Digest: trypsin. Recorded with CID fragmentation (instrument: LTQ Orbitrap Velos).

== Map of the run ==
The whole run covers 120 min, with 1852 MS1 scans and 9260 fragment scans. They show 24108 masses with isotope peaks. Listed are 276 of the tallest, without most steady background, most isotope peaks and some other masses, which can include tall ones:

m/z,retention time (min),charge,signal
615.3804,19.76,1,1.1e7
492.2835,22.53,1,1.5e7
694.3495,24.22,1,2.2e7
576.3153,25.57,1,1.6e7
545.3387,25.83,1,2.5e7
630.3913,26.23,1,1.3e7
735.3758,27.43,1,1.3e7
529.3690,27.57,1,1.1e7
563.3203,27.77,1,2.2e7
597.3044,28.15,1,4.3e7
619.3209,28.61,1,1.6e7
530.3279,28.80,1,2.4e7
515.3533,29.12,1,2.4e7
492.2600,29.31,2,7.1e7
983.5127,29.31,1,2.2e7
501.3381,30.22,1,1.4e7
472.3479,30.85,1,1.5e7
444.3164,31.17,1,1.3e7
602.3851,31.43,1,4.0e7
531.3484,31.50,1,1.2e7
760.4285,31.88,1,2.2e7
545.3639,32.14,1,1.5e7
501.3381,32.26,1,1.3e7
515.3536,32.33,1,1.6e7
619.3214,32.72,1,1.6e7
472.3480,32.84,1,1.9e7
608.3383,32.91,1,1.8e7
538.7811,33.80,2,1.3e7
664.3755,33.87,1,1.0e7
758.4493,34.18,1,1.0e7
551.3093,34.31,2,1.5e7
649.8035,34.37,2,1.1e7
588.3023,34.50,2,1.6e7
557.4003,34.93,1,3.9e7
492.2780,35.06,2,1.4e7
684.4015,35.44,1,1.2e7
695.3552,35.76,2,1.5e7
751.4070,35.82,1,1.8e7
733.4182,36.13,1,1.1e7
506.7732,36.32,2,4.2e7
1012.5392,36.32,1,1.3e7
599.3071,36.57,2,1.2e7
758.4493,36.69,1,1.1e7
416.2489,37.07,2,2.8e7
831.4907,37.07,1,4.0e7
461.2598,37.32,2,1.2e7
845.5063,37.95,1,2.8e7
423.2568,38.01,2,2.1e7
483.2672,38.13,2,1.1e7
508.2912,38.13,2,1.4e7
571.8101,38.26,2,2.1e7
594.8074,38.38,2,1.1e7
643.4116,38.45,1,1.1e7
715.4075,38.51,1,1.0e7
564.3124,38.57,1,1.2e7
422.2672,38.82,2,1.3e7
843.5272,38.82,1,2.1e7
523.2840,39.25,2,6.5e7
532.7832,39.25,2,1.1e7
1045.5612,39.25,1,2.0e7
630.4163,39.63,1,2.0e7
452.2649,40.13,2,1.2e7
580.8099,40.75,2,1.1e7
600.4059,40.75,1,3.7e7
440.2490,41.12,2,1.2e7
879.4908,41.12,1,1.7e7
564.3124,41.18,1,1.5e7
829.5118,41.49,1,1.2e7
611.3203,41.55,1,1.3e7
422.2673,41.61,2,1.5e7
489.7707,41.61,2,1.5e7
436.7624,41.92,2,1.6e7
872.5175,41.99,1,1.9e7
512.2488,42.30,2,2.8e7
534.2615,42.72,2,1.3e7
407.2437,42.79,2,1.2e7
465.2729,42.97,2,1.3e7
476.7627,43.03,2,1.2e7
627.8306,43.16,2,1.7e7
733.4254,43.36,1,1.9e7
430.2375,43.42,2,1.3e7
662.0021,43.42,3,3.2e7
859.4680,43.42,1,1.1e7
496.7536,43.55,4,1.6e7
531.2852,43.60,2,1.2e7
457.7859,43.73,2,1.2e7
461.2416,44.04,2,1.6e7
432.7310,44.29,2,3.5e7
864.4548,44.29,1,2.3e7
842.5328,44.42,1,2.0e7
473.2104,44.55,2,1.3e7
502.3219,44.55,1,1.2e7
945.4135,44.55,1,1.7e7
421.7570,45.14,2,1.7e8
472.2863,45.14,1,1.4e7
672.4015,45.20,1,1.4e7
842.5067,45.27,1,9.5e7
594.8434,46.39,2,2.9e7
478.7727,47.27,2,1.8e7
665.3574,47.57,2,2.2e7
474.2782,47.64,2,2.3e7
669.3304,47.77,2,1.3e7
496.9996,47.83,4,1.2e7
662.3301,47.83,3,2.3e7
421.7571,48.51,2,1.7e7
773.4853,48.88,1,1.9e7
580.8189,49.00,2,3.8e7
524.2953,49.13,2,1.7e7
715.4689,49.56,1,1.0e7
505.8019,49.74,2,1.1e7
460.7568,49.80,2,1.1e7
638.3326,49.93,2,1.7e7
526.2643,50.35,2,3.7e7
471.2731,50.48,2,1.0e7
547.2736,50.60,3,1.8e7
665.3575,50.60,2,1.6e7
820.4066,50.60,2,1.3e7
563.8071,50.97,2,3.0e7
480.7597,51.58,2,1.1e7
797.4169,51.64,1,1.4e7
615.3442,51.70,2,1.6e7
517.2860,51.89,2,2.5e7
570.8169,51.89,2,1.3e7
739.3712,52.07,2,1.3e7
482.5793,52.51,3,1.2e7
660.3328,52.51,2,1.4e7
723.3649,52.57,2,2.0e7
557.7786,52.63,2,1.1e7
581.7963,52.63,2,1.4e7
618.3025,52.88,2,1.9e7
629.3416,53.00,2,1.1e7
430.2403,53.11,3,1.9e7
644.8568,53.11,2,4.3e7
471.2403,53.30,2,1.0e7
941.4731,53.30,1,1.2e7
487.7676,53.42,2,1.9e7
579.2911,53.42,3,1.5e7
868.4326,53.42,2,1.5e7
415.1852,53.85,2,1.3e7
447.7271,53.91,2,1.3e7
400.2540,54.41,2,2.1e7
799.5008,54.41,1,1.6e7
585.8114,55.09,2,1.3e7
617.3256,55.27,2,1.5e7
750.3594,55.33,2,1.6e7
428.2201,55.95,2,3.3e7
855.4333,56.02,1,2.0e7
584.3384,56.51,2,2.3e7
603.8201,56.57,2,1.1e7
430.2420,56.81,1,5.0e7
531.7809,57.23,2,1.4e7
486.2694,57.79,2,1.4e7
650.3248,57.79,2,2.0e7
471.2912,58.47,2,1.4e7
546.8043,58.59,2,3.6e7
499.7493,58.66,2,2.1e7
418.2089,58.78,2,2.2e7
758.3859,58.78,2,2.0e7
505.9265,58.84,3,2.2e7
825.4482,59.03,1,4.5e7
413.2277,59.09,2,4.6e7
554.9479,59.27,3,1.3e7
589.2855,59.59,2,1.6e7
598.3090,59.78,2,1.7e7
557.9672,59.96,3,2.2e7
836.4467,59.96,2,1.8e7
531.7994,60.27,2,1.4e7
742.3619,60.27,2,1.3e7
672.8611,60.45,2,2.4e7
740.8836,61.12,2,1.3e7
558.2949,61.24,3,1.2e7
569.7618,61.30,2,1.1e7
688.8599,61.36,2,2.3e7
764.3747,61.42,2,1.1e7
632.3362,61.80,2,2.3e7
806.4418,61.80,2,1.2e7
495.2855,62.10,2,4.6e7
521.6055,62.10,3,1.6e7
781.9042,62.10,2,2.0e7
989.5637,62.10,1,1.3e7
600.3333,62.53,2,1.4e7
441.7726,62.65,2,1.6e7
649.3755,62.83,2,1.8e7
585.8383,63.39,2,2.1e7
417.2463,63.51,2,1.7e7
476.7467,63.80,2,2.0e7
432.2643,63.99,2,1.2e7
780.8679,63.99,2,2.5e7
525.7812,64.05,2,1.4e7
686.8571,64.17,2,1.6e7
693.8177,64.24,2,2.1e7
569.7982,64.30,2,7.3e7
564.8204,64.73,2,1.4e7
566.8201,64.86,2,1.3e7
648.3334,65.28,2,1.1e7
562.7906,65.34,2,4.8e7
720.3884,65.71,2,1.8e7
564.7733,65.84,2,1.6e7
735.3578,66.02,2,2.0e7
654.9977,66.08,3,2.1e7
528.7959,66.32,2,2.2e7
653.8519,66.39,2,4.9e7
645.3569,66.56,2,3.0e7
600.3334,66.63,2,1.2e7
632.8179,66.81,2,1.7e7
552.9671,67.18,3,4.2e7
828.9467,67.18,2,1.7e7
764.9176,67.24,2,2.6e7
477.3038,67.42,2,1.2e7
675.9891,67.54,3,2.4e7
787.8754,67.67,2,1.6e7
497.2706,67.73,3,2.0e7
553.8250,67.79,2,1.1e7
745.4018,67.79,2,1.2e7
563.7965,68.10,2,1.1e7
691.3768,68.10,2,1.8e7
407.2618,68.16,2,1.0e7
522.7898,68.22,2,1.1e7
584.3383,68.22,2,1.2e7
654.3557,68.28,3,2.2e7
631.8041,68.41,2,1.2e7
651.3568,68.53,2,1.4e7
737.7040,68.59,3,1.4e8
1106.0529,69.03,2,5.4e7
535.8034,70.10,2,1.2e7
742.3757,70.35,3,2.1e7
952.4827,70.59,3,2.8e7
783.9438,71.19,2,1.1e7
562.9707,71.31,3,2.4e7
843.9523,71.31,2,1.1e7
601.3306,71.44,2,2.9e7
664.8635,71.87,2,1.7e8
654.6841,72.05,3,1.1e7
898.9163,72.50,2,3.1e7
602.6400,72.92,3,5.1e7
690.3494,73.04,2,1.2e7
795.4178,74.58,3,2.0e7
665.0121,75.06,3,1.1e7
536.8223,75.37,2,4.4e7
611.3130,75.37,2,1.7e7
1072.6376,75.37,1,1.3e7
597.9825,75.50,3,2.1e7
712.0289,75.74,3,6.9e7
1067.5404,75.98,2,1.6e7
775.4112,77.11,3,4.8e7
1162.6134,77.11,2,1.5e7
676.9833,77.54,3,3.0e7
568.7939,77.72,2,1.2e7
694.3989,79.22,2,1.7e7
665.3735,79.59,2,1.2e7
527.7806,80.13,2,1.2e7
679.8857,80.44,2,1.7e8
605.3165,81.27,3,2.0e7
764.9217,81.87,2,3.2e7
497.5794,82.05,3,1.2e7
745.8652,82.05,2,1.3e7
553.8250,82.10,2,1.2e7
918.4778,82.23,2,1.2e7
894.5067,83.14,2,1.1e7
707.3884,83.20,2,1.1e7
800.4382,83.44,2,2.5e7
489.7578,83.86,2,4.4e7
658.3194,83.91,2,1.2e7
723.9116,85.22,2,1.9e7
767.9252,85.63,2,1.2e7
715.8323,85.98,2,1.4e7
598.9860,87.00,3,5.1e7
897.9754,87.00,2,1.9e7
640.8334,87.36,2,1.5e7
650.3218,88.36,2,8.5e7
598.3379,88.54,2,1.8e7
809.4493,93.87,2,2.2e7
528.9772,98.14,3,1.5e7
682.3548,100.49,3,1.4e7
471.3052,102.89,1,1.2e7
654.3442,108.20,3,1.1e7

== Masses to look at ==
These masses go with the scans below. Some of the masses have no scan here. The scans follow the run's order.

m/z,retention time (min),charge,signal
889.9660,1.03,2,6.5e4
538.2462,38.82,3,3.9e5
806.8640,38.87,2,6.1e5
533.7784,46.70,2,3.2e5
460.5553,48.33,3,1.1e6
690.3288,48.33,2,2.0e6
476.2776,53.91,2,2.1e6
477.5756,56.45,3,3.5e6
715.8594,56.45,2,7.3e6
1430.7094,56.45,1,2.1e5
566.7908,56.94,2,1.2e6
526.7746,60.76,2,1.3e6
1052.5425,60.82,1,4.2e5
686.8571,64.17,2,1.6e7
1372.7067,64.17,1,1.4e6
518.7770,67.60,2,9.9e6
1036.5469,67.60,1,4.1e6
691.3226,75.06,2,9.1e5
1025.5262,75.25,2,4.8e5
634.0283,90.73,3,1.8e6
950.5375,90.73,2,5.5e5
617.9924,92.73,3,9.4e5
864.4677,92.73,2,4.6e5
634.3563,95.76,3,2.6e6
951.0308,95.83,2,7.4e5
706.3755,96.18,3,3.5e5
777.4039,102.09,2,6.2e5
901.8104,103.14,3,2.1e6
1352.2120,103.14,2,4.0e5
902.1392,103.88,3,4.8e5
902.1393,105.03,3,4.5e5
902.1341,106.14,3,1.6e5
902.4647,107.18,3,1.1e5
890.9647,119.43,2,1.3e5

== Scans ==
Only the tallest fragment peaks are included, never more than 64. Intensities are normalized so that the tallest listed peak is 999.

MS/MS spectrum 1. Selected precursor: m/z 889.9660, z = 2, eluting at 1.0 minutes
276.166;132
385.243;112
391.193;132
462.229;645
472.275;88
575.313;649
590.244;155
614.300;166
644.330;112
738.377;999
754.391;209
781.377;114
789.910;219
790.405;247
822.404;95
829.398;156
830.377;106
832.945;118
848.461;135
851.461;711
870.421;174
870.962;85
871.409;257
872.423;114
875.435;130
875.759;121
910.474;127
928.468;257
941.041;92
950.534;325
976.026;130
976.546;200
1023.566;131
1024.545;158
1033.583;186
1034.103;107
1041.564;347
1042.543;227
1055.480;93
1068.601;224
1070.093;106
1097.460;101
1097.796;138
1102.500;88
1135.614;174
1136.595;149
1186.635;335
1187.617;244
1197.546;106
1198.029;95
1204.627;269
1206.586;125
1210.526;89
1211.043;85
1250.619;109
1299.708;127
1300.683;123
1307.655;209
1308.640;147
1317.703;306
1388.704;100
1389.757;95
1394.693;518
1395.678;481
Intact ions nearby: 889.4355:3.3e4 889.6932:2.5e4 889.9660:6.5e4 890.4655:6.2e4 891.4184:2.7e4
What it could be: {"SLAISGDGQVLYIADTR": "99%"}
Matched peaks:
276.17 → y2
391.19 → y3
462.23 → y4
575.31 → y5
738.38 → y6
851.46 → y7
950.53 → y8
1135.61 → y10
1250.62 → y11
1307.66 → y12
1394.69 → y13
754.39 → y14++
789.91 → y15++
385.24 → b4
472.28 → b5
644.33 → b7
829.40 → b9
928.47 → b10
1041.56 → b11
1204.63 → b12
1317.70 → b13
910.47 → b10-H2O
1299.71 → b13-H2O
1300.68 → b13-NH3
790.41 → y15++ M+1

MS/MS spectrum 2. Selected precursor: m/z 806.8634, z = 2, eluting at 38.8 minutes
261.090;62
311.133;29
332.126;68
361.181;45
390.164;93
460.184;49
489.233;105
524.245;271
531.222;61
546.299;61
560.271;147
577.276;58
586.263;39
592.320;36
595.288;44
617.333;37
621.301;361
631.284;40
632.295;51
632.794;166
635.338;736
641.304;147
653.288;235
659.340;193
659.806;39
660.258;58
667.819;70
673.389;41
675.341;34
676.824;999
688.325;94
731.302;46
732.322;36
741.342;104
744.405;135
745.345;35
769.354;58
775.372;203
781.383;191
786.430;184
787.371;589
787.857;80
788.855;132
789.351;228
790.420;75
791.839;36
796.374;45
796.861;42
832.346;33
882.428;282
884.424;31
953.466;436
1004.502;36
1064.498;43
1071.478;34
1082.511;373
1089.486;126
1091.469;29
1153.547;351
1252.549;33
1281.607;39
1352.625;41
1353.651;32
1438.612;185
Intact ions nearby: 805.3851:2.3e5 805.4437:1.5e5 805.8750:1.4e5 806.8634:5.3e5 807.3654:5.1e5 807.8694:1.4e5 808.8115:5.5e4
What it could be: {"MEAQAEATKEYADR": "99%"}
Matched peaks:
361.18 → y3
524.25 → y4
653.29 → y5
781.38 → y6
882.43 → y7
953.47 → y8
1082.51 → y9
1153.55 → y10
577.28 → y10++
1281.61 → y11
641.30 → y11++
676.82 → y12++
741.34 → y13++
261.09 → b2
332.13 → b3
460.18 → b4
531.22 → b5
660.26 → b6
731.30 → b7
832.35 → b8
1089.49 → b10
1252.55 → b11
1438.61 → b13
1064.50 → y9-H2O
632.30 → y11-H2O++
632.79 → y11-NH3++
667.82 → y12-H2O++
1071.48 → b10-H2O

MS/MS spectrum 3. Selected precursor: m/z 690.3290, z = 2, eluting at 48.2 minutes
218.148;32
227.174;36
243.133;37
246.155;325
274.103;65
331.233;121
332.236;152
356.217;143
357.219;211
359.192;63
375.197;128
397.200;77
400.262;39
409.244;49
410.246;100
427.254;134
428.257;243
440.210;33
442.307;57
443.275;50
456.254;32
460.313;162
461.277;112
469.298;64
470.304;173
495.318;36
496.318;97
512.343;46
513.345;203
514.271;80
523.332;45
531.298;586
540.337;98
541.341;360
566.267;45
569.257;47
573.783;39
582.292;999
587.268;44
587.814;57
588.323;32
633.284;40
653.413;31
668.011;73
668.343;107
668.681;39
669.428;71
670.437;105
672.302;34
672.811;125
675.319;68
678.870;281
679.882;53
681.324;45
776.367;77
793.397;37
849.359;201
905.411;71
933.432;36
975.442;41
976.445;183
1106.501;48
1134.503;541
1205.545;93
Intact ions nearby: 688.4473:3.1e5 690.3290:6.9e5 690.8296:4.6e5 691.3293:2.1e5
What it could be: {"SEGIAEFDRQ[Deamidated]AR": "99%"}
Matched peaks:
246.16 → y2
375.20 → y3
531.30 → y4
793.40 → y6
397.20 → y6++
582.29 → y10++
274.10 → b3
587.27 → b6
849.36 → b8
1134.50 → b10
1205.55 → b11
514.27 → y4-NH3
776.37 → y6-NH3
905.41 → y7-NH3
976.45 → y8-NH3
573.78 → y10-NH3++
440.21 → b5-H2O
569.26 → b6-H2O
1106.50 → a10
681.32 → prec-H2O++

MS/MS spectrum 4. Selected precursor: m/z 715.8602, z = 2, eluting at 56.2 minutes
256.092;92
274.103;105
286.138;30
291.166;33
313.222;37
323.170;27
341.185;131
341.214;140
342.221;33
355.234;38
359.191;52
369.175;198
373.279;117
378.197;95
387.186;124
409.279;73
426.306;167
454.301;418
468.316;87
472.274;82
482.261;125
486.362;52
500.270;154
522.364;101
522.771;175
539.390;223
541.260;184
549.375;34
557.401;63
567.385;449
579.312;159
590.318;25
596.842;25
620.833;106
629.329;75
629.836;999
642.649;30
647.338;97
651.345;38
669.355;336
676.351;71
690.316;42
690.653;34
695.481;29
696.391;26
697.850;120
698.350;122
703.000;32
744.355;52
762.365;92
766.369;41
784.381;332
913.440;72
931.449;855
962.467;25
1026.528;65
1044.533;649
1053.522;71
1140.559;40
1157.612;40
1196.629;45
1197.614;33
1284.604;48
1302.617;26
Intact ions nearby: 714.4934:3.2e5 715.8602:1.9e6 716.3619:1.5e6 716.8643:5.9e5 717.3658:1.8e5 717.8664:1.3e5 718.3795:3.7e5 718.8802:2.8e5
What it could be: {"GDTILFDKYSGSK": "99%"}
Matched peaks:
291.17 → y3
378.20 → y4
541.26 → y5
669.36 → y6
784.38 → y7
931.45 → y8
1044.53 → y9
522.77 → y9++
1157.61 → y10
579.31 → y10++
629.84 → y11++
274.10 → b3
387.19 → b4
500.27 → b5
647.34 → b6
762.37 → b7
1053.52 → b9
1140.56 → b10
1284.60 → b12
651.35 → y6-H2O
766.37 → y7-H2O
913.44 → y8-H2O
1026.53 → y9-H2O
620.83 → y11-H2O++
256.09 → b3-H2O
369.18 → b4-H2O
482.26 → b5-H2O
629.33 → b6-H2O
744.36 → b7-H2O
359.19 → a4
472.27 → a5

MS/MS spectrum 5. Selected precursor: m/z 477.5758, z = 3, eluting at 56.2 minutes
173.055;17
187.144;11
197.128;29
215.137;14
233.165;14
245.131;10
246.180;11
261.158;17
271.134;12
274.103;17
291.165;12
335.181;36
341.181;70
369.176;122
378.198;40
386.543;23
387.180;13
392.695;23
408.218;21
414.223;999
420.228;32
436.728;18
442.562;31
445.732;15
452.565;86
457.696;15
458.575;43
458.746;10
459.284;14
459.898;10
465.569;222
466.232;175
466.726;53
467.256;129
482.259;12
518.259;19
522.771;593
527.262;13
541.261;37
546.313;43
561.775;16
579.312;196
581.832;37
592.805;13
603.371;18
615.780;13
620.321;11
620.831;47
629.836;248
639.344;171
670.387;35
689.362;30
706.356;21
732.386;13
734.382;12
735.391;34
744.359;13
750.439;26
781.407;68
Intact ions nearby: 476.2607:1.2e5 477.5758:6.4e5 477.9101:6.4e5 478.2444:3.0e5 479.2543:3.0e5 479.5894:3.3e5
The same neutral mass as scan 4, at another charge and at about the same time. Shared peaks include that scan's b3, y3, y4, y5, y9++, y10++ and y11++.
What it could be: {"GDTILFDKYSGSK": "99%"}
Matched peaks:
291.17 → y3
378.20 → y4
541.26 → y5
271.13 → y5++
335.18 → y6++
392.70 → y7++
466.23 → y8++
522.77 → y9++
579.31 → y10++
386.54 → y10+++
629.84 → y11++
420.23 → y11+++
173.06 → b2
274.10 → b3
445.73 → b8++
527.26 → b9++
620.83 → y11-H2O++
369.18 → b4-H2O
482.26 → b5-H2O
744.36 → b7-H2O
436.73 → b8-H2O++
518.26 → b9-H2O++
561.78 → b10-H2O++
187.14 → int TI-CO
197.13 → int TI-H2O
215.14 → int TI
233.17 → int LF-CO
261.16 → int LF

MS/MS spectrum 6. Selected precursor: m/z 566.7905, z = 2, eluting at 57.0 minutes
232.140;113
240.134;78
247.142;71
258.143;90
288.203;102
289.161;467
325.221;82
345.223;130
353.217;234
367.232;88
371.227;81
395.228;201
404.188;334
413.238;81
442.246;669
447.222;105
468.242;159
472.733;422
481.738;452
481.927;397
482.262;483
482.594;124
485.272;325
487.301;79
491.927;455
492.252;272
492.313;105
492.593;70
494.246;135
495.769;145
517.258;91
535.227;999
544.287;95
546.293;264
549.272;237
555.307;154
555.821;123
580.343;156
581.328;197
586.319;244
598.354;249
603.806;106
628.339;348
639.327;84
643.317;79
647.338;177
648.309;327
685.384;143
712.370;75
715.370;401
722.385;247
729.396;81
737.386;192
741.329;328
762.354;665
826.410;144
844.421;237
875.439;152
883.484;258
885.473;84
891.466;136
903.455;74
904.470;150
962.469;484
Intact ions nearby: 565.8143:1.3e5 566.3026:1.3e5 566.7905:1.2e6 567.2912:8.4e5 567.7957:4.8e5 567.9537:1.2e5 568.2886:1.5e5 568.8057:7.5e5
What it could be: {"VASLNIMDNR": "99%"}
Matched peaks:
289.16 → y2
404.19 → y3
535.23 → y4
648.31 → y5
762.35 → y6
875.44 → y7
962.47 → y8
481.74 → y8++
517.26 → y9++
258.14 → b3
371.23 → b4
485.27 → b5
598.35 → b6
729.40 → b7
844.42 → b8
472.73 → y8-H2O++
240.13 → b3-H2O
353.22 → b4-H2O
468.24 → b5-NH3
580.34 → b6-H2O
581.33 → b6-NH3
712.37 → b7-NH3
826.41 → b8-H2O

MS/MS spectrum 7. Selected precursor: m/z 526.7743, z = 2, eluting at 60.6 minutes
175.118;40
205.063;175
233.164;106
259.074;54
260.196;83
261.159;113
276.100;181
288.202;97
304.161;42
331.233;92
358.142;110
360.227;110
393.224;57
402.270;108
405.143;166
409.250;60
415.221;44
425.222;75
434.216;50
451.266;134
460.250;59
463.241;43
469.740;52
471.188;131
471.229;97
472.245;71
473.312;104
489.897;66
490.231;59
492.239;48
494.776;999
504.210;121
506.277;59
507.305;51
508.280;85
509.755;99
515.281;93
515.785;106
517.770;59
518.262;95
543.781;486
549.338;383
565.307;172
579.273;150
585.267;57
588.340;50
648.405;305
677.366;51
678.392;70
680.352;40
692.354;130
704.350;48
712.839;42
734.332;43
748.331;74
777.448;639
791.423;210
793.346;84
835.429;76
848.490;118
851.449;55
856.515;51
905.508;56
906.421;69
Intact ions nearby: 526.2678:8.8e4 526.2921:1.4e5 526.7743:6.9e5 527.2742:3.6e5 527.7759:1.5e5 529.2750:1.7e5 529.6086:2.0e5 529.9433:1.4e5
What it could be: {"M[Oxidation]GAEVFAALK": "99%"}
Matched peaks:
260.20 → y2
331.23 → y3
402.27 → y4
549.34 → y5
648.41 → y6
777.45 → y7
848.49 → y8
905.51 → y9
205.06 → b2
276.10 → b3
405.14 → b4
504.21 → b5
793.35 → b8
494.78 → prec-CH4SO++
517.77 → prec-H2O++
518.26 → prec-NH3++

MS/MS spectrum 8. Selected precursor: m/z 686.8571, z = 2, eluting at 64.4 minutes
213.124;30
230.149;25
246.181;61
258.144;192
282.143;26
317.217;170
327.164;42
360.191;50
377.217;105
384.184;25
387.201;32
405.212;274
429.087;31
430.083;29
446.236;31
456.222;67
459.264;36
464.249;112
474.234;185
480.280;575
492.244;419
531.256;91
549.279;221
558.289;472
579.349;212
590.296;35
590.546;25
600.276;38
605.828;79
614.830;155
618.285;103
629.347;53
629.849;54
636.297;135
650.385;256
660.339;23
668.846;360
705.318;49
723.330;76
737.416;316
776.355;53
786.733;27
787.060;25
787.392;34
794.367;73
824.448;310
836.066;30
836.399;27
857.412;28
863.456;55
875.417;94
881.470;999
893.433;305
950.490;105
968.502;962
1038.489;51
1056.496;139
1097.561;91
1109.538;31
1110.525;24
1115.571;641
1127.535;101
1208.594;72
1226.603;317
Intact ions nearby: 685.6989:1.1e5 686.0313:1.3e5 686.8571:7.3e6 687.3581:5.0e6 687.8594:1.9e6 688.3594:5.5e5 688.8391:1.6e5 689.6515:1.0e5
What it could be: {"SGIFSGSSAVYAVK": "99%"}
Matched peaks:
246.18 → y2
317.22 → y3
480.28 → y4
579.35 → y5
650.39 → y6
737.42 → y7
824.45 → y8
881.47 → y9
968.50 → y10
1115.57 → y11
558.29 → y11++
614.83 → y12++
258.14 → b3
405.21 → b4
492.24 → b5
636.30 → b7
723.33 → b8
794.37 → b9
893.43 → b10
1056.50 → b11
1127.54 → b12
1226.60 → b13
863.46 → y9-H2O
950.49 → y10-H2O
1097.56 → y11-H2O
549.28 → y11-H2O++
605.83 → y12-H2O++
387.20 → b4-H2O
474.23 → b5-H2O
531.26 → b6-H2O
618.29 → b7-H2O
705.32 → b8-H2O
776.36 → b9-H2O
875.42 → b10-H2O
1038.49 → b11-H2O
1208.59 → b13-H2O
230.15 → a3
377.22 → a4
464.25 → a5

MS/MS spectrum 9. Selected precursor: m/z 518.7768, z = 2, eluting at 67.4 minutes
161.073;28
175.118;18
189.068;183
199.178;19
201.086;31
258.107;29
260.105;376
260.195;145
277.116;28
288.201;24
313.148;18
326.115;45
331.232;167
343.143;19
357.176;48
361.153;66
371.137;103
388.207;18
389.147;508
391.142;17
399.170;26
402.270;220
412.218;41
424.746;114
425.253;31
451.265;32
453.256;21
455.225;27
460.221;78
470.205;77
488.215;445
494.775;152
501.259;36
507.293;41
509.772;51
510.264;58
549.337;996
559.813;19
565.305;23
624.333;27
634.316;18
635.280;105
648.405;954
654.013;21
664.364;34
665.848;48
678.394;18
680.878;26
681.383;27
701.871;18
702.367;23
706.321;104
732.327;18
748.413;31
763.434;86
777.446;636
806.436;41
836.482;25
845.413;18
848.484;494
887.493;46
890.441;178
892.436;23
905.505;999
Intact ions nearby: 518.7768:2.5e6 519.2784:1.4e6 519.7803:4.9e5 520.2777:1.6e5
Against scan 7, the neutral mass is about 16.00 Da lighter. Recurring here: that scan's y2, y3, y4, y5, y6, y7, y8 and y9. Shifted by that mass: scan 7's b2 to 189.07, b3 to 260.11, b4 to 389.15, b5 to 488.22.
What it could be: {"MGAEVFAALK": "99%"}
Matched peaks:
260.20 → y2
331.23 → y3
402.27 → y4
549.34 → y5
648.41 → y6
777.45 → y7
848.48 → y8
424.75 → y8++
905.51 → y9
453.26 → y9++
189.07 → b2
260.11 → b3
389.15 → b4
488.22 → b5
635.28 → b6
706.32 → b7
890.44 → b9
887.49 → y9-H2O
371.14 → b4-H2O
470.21 → b5-H2O
161.07 → a2
361.15 → a4
460.22 → a5
509.77 → prec-H2O++
510.26 → prec-NH3++
201.09 → int AE
258.11 → int GAE
357.18 → int GAEV

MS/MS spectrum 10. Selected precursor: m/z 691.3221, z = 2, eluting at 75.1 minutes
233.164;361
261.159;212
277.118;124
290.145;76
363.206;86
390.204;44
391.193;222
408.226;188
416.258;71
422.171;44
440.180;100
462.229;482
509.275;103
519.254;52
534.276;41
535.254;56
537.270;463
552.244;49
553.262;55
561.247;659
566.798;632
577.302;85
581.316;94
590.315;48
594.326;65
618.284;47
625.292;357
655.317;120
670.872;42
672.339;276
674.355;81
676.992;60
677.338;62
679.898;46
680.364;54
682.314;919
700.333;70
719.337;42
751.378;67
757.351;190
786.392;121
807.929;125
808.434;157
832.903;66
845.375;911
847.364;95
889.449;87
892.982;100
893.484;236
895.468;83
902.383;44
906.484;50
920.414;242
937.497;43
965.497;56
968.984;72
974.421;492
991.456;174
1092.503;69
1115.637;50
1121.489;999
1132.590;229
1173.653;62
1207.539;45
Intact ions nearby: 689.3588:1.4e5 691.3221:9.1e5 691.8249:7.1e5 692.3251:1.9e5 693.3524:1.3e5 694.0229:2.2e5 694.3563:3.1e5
What it could be: {"FLFEYGYATDR": "99%"}
Matched peaks:
290.15 → y2
391.19 → y3
462.23 → y4
625.29 → y5
682.31 → y6
845.38 → y7
974.42 → y8
1121.49 → y9
561.25 → y9++
261.16 → b2
408.23 → b3
537.27 → b4
700.33 → b5
757.35 → b6
920.41 → b7
991.46 → b8
1092.50 → b9
1207.54 → b10
552.24 → y9-H2O++
519.25 → b4-H2O
233.16 → a2
509.28 → a4
672.34 → a5
277.12 → int FE
390.20 → int LFE
422.17 → int FEY-H2O
440.18 → int FEY
553.26 → int LFEY

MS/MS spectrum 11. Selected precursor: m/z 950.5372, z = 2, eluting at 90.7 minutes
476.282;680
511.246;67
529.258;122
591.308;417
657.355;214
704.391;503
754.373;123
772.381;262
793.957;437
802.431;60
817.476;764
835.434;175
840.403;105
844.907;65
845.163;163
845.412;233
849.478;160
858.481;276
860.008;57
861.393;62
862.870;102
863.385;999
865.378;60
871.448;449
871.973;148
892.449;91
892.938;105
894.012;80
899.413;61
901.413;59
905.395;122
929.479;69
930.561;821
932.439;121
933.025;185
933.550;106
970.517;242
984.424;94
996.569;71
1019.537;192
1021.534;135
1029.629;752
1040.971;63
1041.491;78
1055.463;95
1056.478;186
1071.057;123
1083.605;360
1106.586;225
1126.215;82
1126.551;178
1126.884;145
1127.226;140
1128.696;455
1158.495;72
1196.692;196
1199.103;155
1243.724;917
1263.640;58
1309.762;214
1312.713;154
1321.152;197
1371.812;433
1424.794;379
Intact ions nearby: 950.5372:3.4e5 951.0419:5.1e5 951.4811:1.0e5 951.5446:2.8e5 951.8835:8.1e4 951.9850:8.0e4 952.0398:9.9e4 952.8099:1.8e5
What it could be: {"LAESQKDVVILLDSITR": "99%"}
Matched peaks:
476.28 → y4
591.31 → y5
704.39 → y6
817.48 → y7
930.56 → y8
1029.63 → y9
1128.70 → y10
1243.72 → y11
1371.81 → y12
793.96 → y14++
858.48 → y15++
529.26 → b5
657.36 → b6
772.38 → b7
871.45 → b8
970.52 → b9
1083.61 → b10
1196.69 → b11
1309.76 → b12
1424.79 → b13
849.48 → y15-H2O++
511.25 → b5-H2O
754.37 → b7-H2O

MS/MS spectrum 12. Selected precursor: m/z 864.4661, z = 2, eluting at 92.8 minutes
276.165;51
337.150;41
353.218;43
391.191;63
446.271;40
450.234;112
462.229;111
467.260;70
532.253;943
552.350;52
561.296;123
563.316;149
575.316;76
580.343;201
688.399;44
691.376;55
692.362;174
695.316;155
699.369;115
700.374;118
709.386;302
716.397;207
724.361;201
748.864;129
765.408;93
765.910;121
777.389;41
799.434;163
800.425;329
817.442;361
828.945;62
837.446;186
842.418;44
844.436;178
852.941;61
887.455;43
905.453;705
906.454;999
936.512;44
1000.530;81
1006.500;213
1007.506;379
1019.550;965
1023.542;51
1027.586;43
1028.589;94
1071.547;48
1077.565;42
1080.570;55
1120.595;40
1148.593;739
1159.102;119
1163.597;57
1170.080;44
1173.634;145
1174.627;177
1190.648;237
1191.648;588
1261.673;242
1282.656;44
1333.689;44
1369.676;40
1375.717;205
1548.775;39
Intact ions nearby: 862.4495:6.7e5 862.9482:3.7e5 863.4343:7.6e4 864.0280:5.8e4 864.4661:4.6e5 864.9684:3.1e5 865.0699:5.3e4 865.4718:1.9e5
What it could be: {"APALNIQ[Deamidated]PSFIEALSR": "99%"}
Matched peaks:
446.27 → y4
575.32 → y5
688.40 → y6
1019.55 → y9
1148.59 → y10
1261.67 → y11
1375.72 → y12
828.95 → y15++
353.22 → b4
467.26 → b5
580.34 → b6
709.39 → b7
1282.66 → b12
450.23 → b5-NH3
563.32 → b6-NH3
691.38 → b7-H2O
692.36 → b7-NH3
552.35 → a6

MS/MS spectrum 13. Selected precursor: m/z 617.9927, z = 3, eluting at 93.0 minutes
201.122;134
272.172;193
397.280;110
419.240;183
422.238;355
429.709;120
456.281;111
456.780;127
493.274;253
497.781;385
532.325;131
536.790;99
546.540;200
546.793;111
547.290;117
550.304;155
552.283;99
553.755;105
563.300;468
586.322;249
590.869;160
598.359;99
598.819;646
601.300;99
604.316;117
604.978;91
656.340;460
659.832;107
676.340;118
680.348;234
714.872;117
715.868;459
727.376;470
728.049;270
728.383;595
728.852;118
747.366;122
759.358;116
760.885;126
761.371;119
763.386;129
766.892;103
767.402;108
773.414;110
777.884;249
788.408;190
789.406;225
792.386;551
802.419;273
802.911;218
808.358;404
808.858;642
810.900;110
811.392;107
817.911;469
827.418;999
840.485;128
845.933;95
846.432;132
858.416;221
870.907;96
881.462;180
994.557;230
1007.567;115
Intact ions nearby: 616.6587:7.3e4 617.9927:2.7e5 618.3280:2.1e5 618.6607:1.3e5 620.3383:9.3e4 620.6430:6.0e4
What it could be: no reliable match

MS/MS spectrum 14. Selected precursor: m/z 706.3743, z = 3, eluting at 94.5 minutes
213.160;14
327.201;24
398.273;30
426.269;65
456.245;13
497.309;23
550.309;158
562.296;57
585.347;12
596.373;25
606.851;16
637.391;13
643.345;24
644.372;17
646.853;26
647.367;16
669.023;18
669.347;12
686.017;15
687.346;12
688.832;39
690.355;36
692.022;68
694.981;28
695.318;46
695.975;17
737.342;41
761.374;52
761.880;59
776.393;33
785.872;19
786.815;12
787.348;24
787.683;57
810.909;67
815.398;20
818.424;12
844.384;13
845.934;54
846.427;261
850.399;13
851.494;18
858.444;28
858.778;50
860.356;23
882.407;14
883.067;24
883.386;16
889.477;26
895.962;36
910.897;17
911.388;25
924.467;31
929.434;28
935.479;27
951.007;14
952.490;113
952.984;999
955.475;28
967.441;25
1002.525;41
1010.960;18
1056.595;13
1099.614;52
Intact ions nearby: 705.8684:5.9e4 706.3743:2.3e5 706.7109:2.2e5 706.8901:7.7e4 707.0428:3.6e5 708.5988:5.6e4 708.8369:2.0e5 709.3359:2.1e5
What it could be: unknown

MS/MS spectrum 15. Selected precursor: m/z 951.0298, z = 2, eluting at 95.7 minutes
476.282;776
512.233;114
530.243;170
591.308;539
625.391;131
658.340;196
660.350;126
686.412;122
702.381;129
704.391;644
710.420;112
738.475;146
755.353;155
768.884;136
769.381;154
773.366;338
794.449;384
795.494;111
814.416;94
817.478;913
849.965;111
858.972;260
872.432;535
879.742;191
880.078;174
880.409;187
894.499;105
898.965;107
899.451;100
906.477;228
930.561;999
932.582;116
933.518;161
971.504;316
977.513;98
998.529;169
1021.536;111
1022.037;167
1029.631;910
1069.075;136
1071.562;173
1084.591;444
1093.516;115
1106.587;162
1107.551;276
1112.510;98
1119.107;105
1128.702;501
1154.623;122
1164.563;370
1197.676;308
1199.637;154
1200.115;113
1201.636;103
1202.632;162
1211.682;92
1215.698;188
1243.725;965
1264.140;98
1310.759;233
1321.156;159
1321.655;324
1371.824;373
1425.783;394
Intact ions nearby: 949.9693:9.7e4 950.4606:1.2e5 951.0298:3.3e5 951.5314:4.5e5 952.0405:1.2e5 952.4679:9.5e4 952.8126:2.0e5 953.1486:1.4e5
Relative to scan 11, the neutral mass is about 0.99 Da heavier. Shared peaks include that scan's y5, y6, y7, y8, y9, y10, y11 and y12. Moved by the same mass: that scan's b5 to 530.24, b6 to 658.34, b7 to 773.37, b8 to 872.43, b9 to 971.50.
What it could be: {"LAESQ[Deamidated]KDVVILLDSITR": "95%"}
Matched peaks:
476.28 → y4
591.31 → y5
704.39 → y6
817.48 → y7
930.56 → y8
1029.63 → y9
1128.70 → y10
1243.73 → y11
1371.82 → y12
686.41 → y12++
794.45 → y14++
858.97 → y15++
894.50 → y16++
530.24 → b5
658.34 → b6
773.37 → b7
872.43 → b8
971.50 → b9
1084.59 → b10
1197.68 → b11
1310.76 → b12
1425.78 → b13
849.97 → y15-H2O++
512.23 → b5-H2O
755.35 → b7-H2O

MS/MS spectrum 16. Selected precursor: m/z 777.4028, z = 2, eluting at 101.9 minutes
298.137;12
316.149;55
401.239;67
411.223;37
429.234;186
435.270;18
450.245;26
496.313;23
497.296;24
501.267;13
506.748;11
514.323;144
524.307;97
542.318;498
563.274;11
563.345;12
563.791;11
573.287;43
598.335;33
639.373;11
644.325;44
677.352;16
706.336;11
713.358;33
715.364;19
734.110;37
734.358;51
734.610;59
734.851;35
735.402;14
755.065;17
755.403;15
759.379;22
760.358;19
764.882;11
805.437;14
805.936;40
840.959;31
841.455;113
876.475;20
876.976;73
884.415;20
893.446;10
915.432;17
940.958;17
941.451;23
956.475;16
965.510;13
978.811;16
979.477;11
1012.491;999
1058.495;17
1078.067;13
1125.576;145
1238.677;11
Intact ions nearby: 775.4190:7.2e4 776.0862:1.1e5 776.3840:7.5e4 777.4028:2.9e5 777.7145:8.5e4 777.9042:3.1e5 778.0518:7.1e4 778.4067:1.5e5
What it could be: {"LSDILPMADYFLR": "99%"}
Matched peaks:
435.27 → y3
598.34 → y4
713.36 → y5
915.43 → y7
1012.49 → y8
506.75 → y8++
1125.58 → y9
677.35 → y11++
316.15 → b3
429.23 → b4
542.32 → b5
639.37 → b6
841.46 → b8
956.48 → b9
298.14 → b3-H2O
411.22 → b4-H2O
524.31 → b5-H2O
401.24 → a4
514.32 → a5

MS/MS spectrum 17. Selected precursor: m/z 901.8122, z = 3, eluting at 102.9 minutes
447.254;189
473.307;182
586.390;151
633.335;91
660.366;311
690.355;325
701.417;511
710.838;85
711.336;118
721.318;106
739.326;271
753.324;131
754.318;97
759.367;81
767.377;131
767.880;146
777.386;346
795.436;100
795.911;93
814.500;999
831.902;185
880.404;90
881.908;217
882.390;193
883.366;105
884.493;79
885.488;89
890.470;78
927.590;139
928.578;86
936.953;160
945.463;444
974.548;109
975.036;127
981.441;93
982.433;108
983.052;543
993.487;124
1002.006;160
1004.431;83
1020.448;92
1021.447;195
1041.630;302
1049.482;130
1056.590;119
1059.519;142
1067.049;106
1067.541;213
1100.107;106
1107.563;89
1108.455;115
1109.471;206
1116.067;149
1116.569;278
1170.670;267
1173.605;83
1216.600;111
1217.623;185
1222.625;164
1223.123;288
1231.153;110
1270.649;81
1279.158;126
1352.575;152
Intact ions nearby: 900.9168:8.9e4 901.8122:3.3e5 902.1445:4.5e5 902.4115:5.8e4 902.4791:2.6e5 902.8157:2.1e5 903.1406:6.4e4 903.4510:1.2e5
What it could be: {"LEDFSFPENKVNIENLLDLNVIK": "99%"}
Matched peaks:
473.31 → y4
586.39 → y5
701.42 → y6
814.50 → y7
927.59 → y8
1041.63 → y9
1170.67 → y10
983.05 → y17++
1056.59 → y18++
1100.11 → y19++
1231.15 → y21++
739.33 → b6
710.84 → b12++
767.38 → b13++
831.90 → b14++
945.46 → b16++
1002.01 → b17++
1059.52 → b18++
1116.07 → b19++
1222.63 → b21++
1279.16 → b22++
721.32 → b6-H2O
880.40 → b15-NH3++
936.95 → b16-NH3++
993.49 → b17-NH3++
1270.65 → b22-NH3++
711.34 → a6
767.88 → b13++ M+1
1116.57 → b19++ M+1
1223.12 → b21++ M+1

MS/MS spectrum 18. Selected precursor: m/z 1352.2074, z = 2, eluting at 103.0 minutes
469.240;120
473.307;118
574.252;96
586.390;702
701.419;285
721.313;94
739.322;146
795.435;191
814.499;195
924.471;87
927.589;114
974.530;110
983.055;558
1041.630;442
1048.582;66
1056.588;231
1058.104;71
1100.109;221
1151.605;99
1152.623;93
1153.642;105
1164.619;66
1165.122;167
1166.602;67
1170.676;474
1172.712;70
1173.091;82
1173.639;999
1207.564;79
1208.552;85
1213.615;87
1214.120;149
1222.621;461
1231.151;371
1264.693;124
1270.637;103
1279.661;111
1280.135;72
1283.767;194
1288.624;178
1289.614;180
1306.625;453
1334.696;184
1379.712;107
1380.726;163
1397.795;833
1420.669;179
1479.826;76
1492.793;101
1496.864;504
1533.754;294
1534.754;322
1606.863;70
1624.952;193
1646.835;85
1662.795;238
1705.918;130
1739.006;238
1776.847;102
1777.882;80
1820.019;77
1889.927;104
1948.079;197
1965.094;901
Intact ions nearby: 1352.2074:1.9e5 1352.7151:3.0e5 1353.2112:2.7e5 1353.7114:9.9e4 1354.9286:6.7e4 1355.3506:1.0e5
The same neutral mass as scan 17, at another charge and at about the same time. Shared peaks include scan 17's y7, y8, y9, y10, y17++, y18++, y19++ and y21++.
What it could be: {"LEDFSFPENKVNIENLLDLNVIK": "99%"}
Matched peaks:
473.31 → y4
586.39 → y5
701.42 → y6
814.50 → y7
927.59 → y8
1041.63 → y9
1170.68 → y10
1283.77 → y11
1397.80 → y12
1496.86 → y13
1624.95 → y14
1739.01 → y15
1965.09 → y17
983.06 → y17++
1056.59 → y18++
1100.11 → y19++
1173.64 → y20++
1231.15 → y21++
739.32 → b6
1207.56 → b10
1306.63 → b11
1420.67 → b12
1533.75 → b13
1662.80 → b14
1776.85 → b15
1889.93 → b16
1173.09 → b20++
1222.62 → b21++
1153.64 → y10-NH3
1479.83 → y13-NH3
1948.08 → y17-NH3
974.53 → y17-NH3++
1164.62 → y20-H2O++
1165.12 → y20-NH3++
574.25 → b5-H2O
721.31 → b6-H2O
1288.62 → b11-H2O
1289.61 → b11-NH3
1213.62 → b21-H2O++
1214.12 → b21-NH3++
1270.64 → b22-NH3++
469.24 → int PENK
1534.75 → b13 M+1

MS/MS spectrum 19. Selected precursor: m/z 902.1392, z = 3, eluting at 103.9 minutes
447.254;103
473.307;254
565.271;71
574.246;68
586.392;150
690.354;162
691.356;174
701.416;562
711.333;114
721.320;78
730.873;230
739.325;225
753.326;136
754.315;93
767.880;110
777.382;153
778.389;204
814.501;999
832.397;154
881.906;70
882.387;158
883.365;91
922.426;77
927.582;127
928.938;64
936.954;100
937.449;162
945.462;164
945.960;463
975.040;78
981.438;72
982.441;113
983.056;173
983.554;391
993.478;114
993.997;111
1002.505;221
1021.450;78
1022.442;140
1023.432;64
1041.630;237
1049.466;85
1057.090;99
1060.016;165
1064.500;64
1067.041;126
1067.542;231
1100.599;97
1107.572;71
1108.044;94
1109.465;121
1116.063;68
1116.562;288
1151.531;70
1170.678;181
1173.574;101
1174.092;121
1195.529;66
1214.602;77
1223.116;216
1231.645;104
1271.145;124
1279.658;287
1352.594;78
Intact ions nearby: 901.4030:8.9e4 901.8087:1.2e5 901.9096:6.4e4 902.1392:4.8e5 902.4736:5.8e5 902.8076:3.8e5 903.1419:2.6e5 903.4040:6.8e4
Relative to scan 17, this peptide measures about 0.98 Da heavier. Shared peaks include scan 17's b6, y4, y5, y6, y7, y8, y9 and y10. Moved by the same mass, divided by the ion's charge: scan 17's b12++ to 711.33, b13++ to 767.88, b14++ to 832.40, b16++ to 945.96, b17++ to 1002.51.
What it could be: {"LEDFSFPEN[Deamidated]KVNIENLLDLNVIK": "50%", "LEDFSFPENKVN[Deamidated]IENLLDLNVIK": "45%"}
Matched peaks (first sequence):
473.31 → y4
586.39 → y5
701.42 → y6
814.50 → y7
927.58 → y8
1041.63 → y9
1170.68 → y10
983.55 → y17++
1057.09 → y18++
1100.60 → y19++
1231.65 → y21++
739.33 → b6
711.33 → b12++
767.88 → b13++
832.40 → b14++
945.96 → b16++
1002.51 → b17++
1060.02 → b18++
1116.56 → b19++
1173.57 → b20++
1223.12 → b21++
1279.66 → b22++
975.04 → y17-NH3++
574.25 → b5-H2O
721.32 → b6-H2O
936.95 → b16-H2O++
937.45 → b16-NH3++
994.00 → b17-NH3++
1107.57 → b19-H2O++
1108.04 → b19-NH3++
1214.60 → b21-NH3++
1271.15 → b22-NH3++

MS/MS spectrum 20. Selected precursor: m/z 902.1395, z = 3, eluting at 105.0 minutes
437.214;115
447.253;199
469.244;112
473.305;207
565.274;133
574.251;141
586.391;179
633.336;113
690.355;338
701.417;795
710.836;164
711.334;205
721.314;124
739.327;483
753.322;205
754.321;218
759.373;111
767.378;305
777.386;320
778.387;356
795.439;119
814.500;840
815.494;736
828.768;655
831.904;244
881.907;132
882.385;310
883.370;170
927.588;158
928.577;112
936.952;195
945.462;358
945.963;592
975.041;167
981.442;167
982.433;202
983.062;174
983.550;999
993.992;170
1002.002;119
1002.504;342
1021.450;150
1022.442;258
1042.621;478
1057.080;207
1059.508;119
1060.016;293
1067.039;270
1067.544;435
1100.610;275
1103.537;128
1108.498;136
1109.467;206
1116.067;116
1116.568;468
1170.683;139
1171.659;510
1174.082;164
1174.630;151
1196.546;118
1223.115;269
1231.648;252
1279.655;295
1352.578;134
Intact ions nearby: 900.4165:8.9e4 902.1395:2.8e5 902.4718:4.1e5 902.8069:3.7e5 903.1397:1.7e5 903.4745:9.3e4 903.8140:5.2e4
Relative to scan 17, the neutral mass is about 0.98 Da heavier. Recurring here: that scan's b12++, b13++, b14++, y4, y5, y6, y7 and y8. Shifted by that mass, divided by the ion's charge: that scan's b16++ to 945.96, b17++ to 1002.50, b18++ to 1060.02, b19++ to 1116.57, b21++ to 1223.12.
What it could be: {"LEDFSFPENKVNIEN[Deamidated]LLDLNVIK": "95%"}
Matched peaks:
473.31 → y4
586.39 → y5
701.42 → y6
814.50 → y7
927.59 → y8
1042.62 → y9
1171.66 → y10
983.55 → y17++
1057.08 → y18++
1100.61 → y19++
1231.65 → y21++
739.33 → b6
710.84 → b12++
767.38 → b13++
831.90 → b14++
945.96 → b16++
1002.50 → b17++
1060.02 → b18++
1116.57 → b19++
1223.12 → b21++
1279.66 → b22++
975.04 → y17-NH3++
574.25 → b5-H2O
721.31 → b6-H2O
936.95 → b16-H2O++
993.99 → b17-NH3++
711.33 → a6
469.24 → int PENK

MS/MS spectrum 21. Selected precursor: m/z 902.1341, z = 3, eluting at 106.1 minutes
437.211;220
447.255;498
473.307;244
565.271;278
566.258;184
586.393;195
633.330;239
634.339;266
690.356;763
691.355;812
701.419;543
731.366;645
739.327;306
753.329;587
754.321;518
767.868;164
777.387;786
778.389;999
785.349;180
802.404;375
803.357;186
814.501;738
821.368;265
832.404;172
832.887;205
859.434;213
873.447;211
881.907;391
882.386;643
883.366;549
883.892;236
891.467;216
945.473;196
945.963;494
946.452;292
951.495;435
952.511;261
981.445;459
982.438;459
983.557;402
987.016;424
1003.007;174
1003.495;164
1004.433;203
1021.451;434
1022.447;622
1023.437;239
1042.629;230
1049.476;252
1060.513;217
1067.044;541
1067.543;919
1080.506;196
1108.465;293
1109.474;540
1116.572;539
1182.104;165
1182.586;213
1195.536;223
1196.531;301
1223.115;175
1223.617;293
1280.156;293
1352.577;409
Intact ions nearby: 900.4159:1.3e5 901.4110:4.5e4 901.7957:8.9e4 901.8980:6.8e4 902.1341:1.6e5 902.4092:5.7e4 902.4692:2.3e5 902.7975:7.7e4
What it could be: {"LEDFSFPENKVN[Deamidated]IENLLDLNVIK": "30%", "LEDFSFPEN[Deamidated]KVNIENLLDLNVIK": "30%", "LEDFSFPENKVNIEN[Deamidated]LLDLNVIK": "20%"}
Matched peaks (first sequence):
473.31 → y4
586.39 → y5
701.42 → y6
814.50 → y7
983.56 → y17++
739.33 → b6
767.87 → b13++
832.40 → b14++
945.96 → b16++
1116.57 → b19++
1223.12 → b21++
1223.62 → b21++ M+1

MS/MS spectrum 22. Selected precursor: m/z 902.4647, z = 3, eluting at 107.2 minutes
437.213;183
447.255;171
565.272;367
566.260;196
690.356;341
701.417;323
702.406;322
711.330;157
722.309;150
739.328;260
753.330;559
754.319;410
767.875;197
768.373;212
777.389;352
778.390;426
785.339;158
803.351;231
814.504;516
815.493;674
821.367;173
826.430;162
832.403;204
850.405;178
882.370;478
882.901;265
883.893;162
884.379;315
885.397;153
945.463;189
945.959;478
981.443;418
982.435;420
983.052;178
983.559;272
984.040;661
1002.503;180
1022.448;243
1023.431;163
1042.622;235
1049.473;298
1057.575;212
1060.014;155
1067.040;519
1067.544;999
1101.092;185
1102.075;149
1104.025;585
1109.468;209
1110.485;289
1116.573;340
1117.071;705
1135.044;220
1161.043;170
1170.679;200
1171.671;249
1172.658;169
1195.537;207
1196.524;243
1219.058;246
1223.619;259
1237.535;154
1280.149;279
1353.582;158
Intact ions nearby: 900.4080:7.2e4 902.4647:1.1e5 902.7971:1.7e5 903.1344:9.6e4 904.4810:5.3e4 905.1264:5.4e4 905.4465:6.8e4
Relative to scan 20, this peptide measures about 0.98 Da heavier. Recurring here: scan 20's b6, b16++, b17++, b18++, b19++, y9 and y10. Moved by the same mass, divided by the ion's charge: scan 20's b12++ to 711.33, b13++ to 767.88, b14++ to 832.40, b21++ to 1223.62, b22++ to 1280.15.
What it could be: {"LEDFSFPEN[Deamidated]KVNIENLLDLN[Deamidated]VIK": "55%", "LEDFSFPENKVN[Deamidated]IENLLDLN[Deamidated]VIK": "40%"}
Matched peaks (first sequence):
702.41 → y6
815.49 → y7
1042.62 → y9
1171.67 → y10
984.04 → y17++
1057.58 → y18++
1101.09 → y19++
739.33 → b6
711.33 → b12++
767.88 → b13++
832.40 → b14++
945.96 → b16++
1002.50 → b17++
1060.01 → b18++
1116.57 → b19++
1223.62 → b21++
1280.15 → b22++
768.37 → b13++ M+1
1117.07 → b19++ M+1

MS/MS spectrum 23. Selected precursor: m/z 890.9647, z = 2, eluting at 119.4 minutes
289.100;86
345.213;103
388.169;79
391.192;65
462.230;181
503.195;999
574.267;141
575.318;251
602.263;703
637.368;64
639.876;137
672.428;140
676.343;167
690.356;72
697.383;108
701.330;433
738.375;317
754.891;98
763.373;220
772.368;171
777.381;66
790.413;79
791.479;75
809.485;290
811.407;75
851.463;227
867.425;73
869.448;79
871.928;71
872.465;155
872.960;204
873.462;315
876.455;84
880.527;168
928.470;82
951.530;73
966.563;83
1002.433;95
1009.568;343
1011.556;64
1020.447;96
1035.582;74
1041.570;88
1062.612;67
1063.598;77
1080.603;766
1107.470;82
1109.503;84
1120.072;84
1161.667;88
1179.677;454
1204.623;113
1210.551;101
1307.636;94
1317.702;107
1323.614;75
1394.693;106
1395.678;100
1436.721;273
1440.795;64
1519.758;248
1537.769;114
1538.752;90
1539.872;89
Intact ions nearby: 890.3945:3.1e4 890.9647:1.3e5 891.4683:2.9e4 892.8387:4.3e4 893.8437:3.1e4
What it could be: {"SLAISGDGQVLYIADTR picked at isotope +2": "85%"}
Matched peaks:
391.19 → y3
462.23 → y4
575.32 → y5
738.38 → y6
851.46 → y7
1394.69 → y13
928.47 → b10
1041.57 → b11
1204.62 → b12
1317.70 → b13

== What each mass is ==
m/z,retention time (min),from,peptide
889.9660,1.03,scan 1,SLAISGDGQVLYIADTR
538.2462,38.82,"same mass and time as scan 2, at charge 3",MEAQAEATKEYADR
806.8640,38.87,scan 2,MEAQAEATKEYADR
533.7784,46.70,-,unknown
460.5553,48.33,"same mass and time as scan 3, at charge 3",SEGIAEFDRQ[Deamidated]AR
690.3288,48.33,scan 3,SEGIAEFDRQ[Deamidated]AR
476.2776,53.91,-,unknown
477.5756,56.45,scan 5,GDTILFDKYSGSK
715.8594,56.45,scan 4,GDTILFDKYSGSK
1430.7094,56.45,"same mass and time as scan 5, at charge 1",GDTILFDKYSGSK
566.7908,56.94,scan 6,VASLNIMDNR
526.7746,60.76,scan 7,M[Oxidation]GAEVFAALK
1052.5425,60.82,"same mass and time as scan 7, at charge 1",M[Oxidation]GAEVFAALK
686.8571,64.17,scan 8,SGIFSGSSAVYAVK
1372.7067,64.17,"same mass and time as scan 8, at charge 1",SGIFSGSSAVYAVK
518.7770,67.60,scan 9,MGAEVFAALK
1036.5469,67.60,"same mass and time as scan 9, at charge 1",MGAEVFAALK
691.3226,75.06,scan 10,FLFEYGYATDR
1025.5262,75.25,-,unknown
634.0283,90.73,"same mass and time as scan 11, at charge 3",LAESQKDVVILLDSITR
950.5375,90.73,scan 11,LAESQKDVVILLDSITR
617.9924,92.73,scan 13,unknown
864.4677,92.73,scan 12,APALNIQ[Deamidated]PSFIEALSR
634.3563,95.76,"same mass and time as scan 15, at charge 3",LAESQ[Deamidated]KDVVILLDSITR
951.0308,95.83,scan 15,LAESQ[Deamidated]KDVVILLDSITR
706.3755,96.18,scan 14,unknown
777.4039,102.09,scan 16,LSDILPMADYFLR
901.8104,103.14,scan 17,LEDFSFPENKVNIENLLDLNVIK
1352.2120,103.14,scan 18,LEDFSFPENKVNIENLLDLNVIK
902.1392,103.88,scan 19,LEDFSFPEN[Deamidated]KVNIENLLDLNVIK (site uncertain)
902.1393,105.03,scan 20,LEDFSFPENKVNIEN[Deamidated]LLDLNVIK
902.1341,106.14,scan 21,LEDFSFPENKVN[Deamidated]IENLLDLNVIK (only a guess)
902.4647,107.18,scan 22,LEDFSFPEN[Deamidated]KVNIENLLDLN[Deamidated]VIK (site uncertain)
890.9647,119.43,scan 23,SLAISGDGQVLYIADTR picked at isotope +2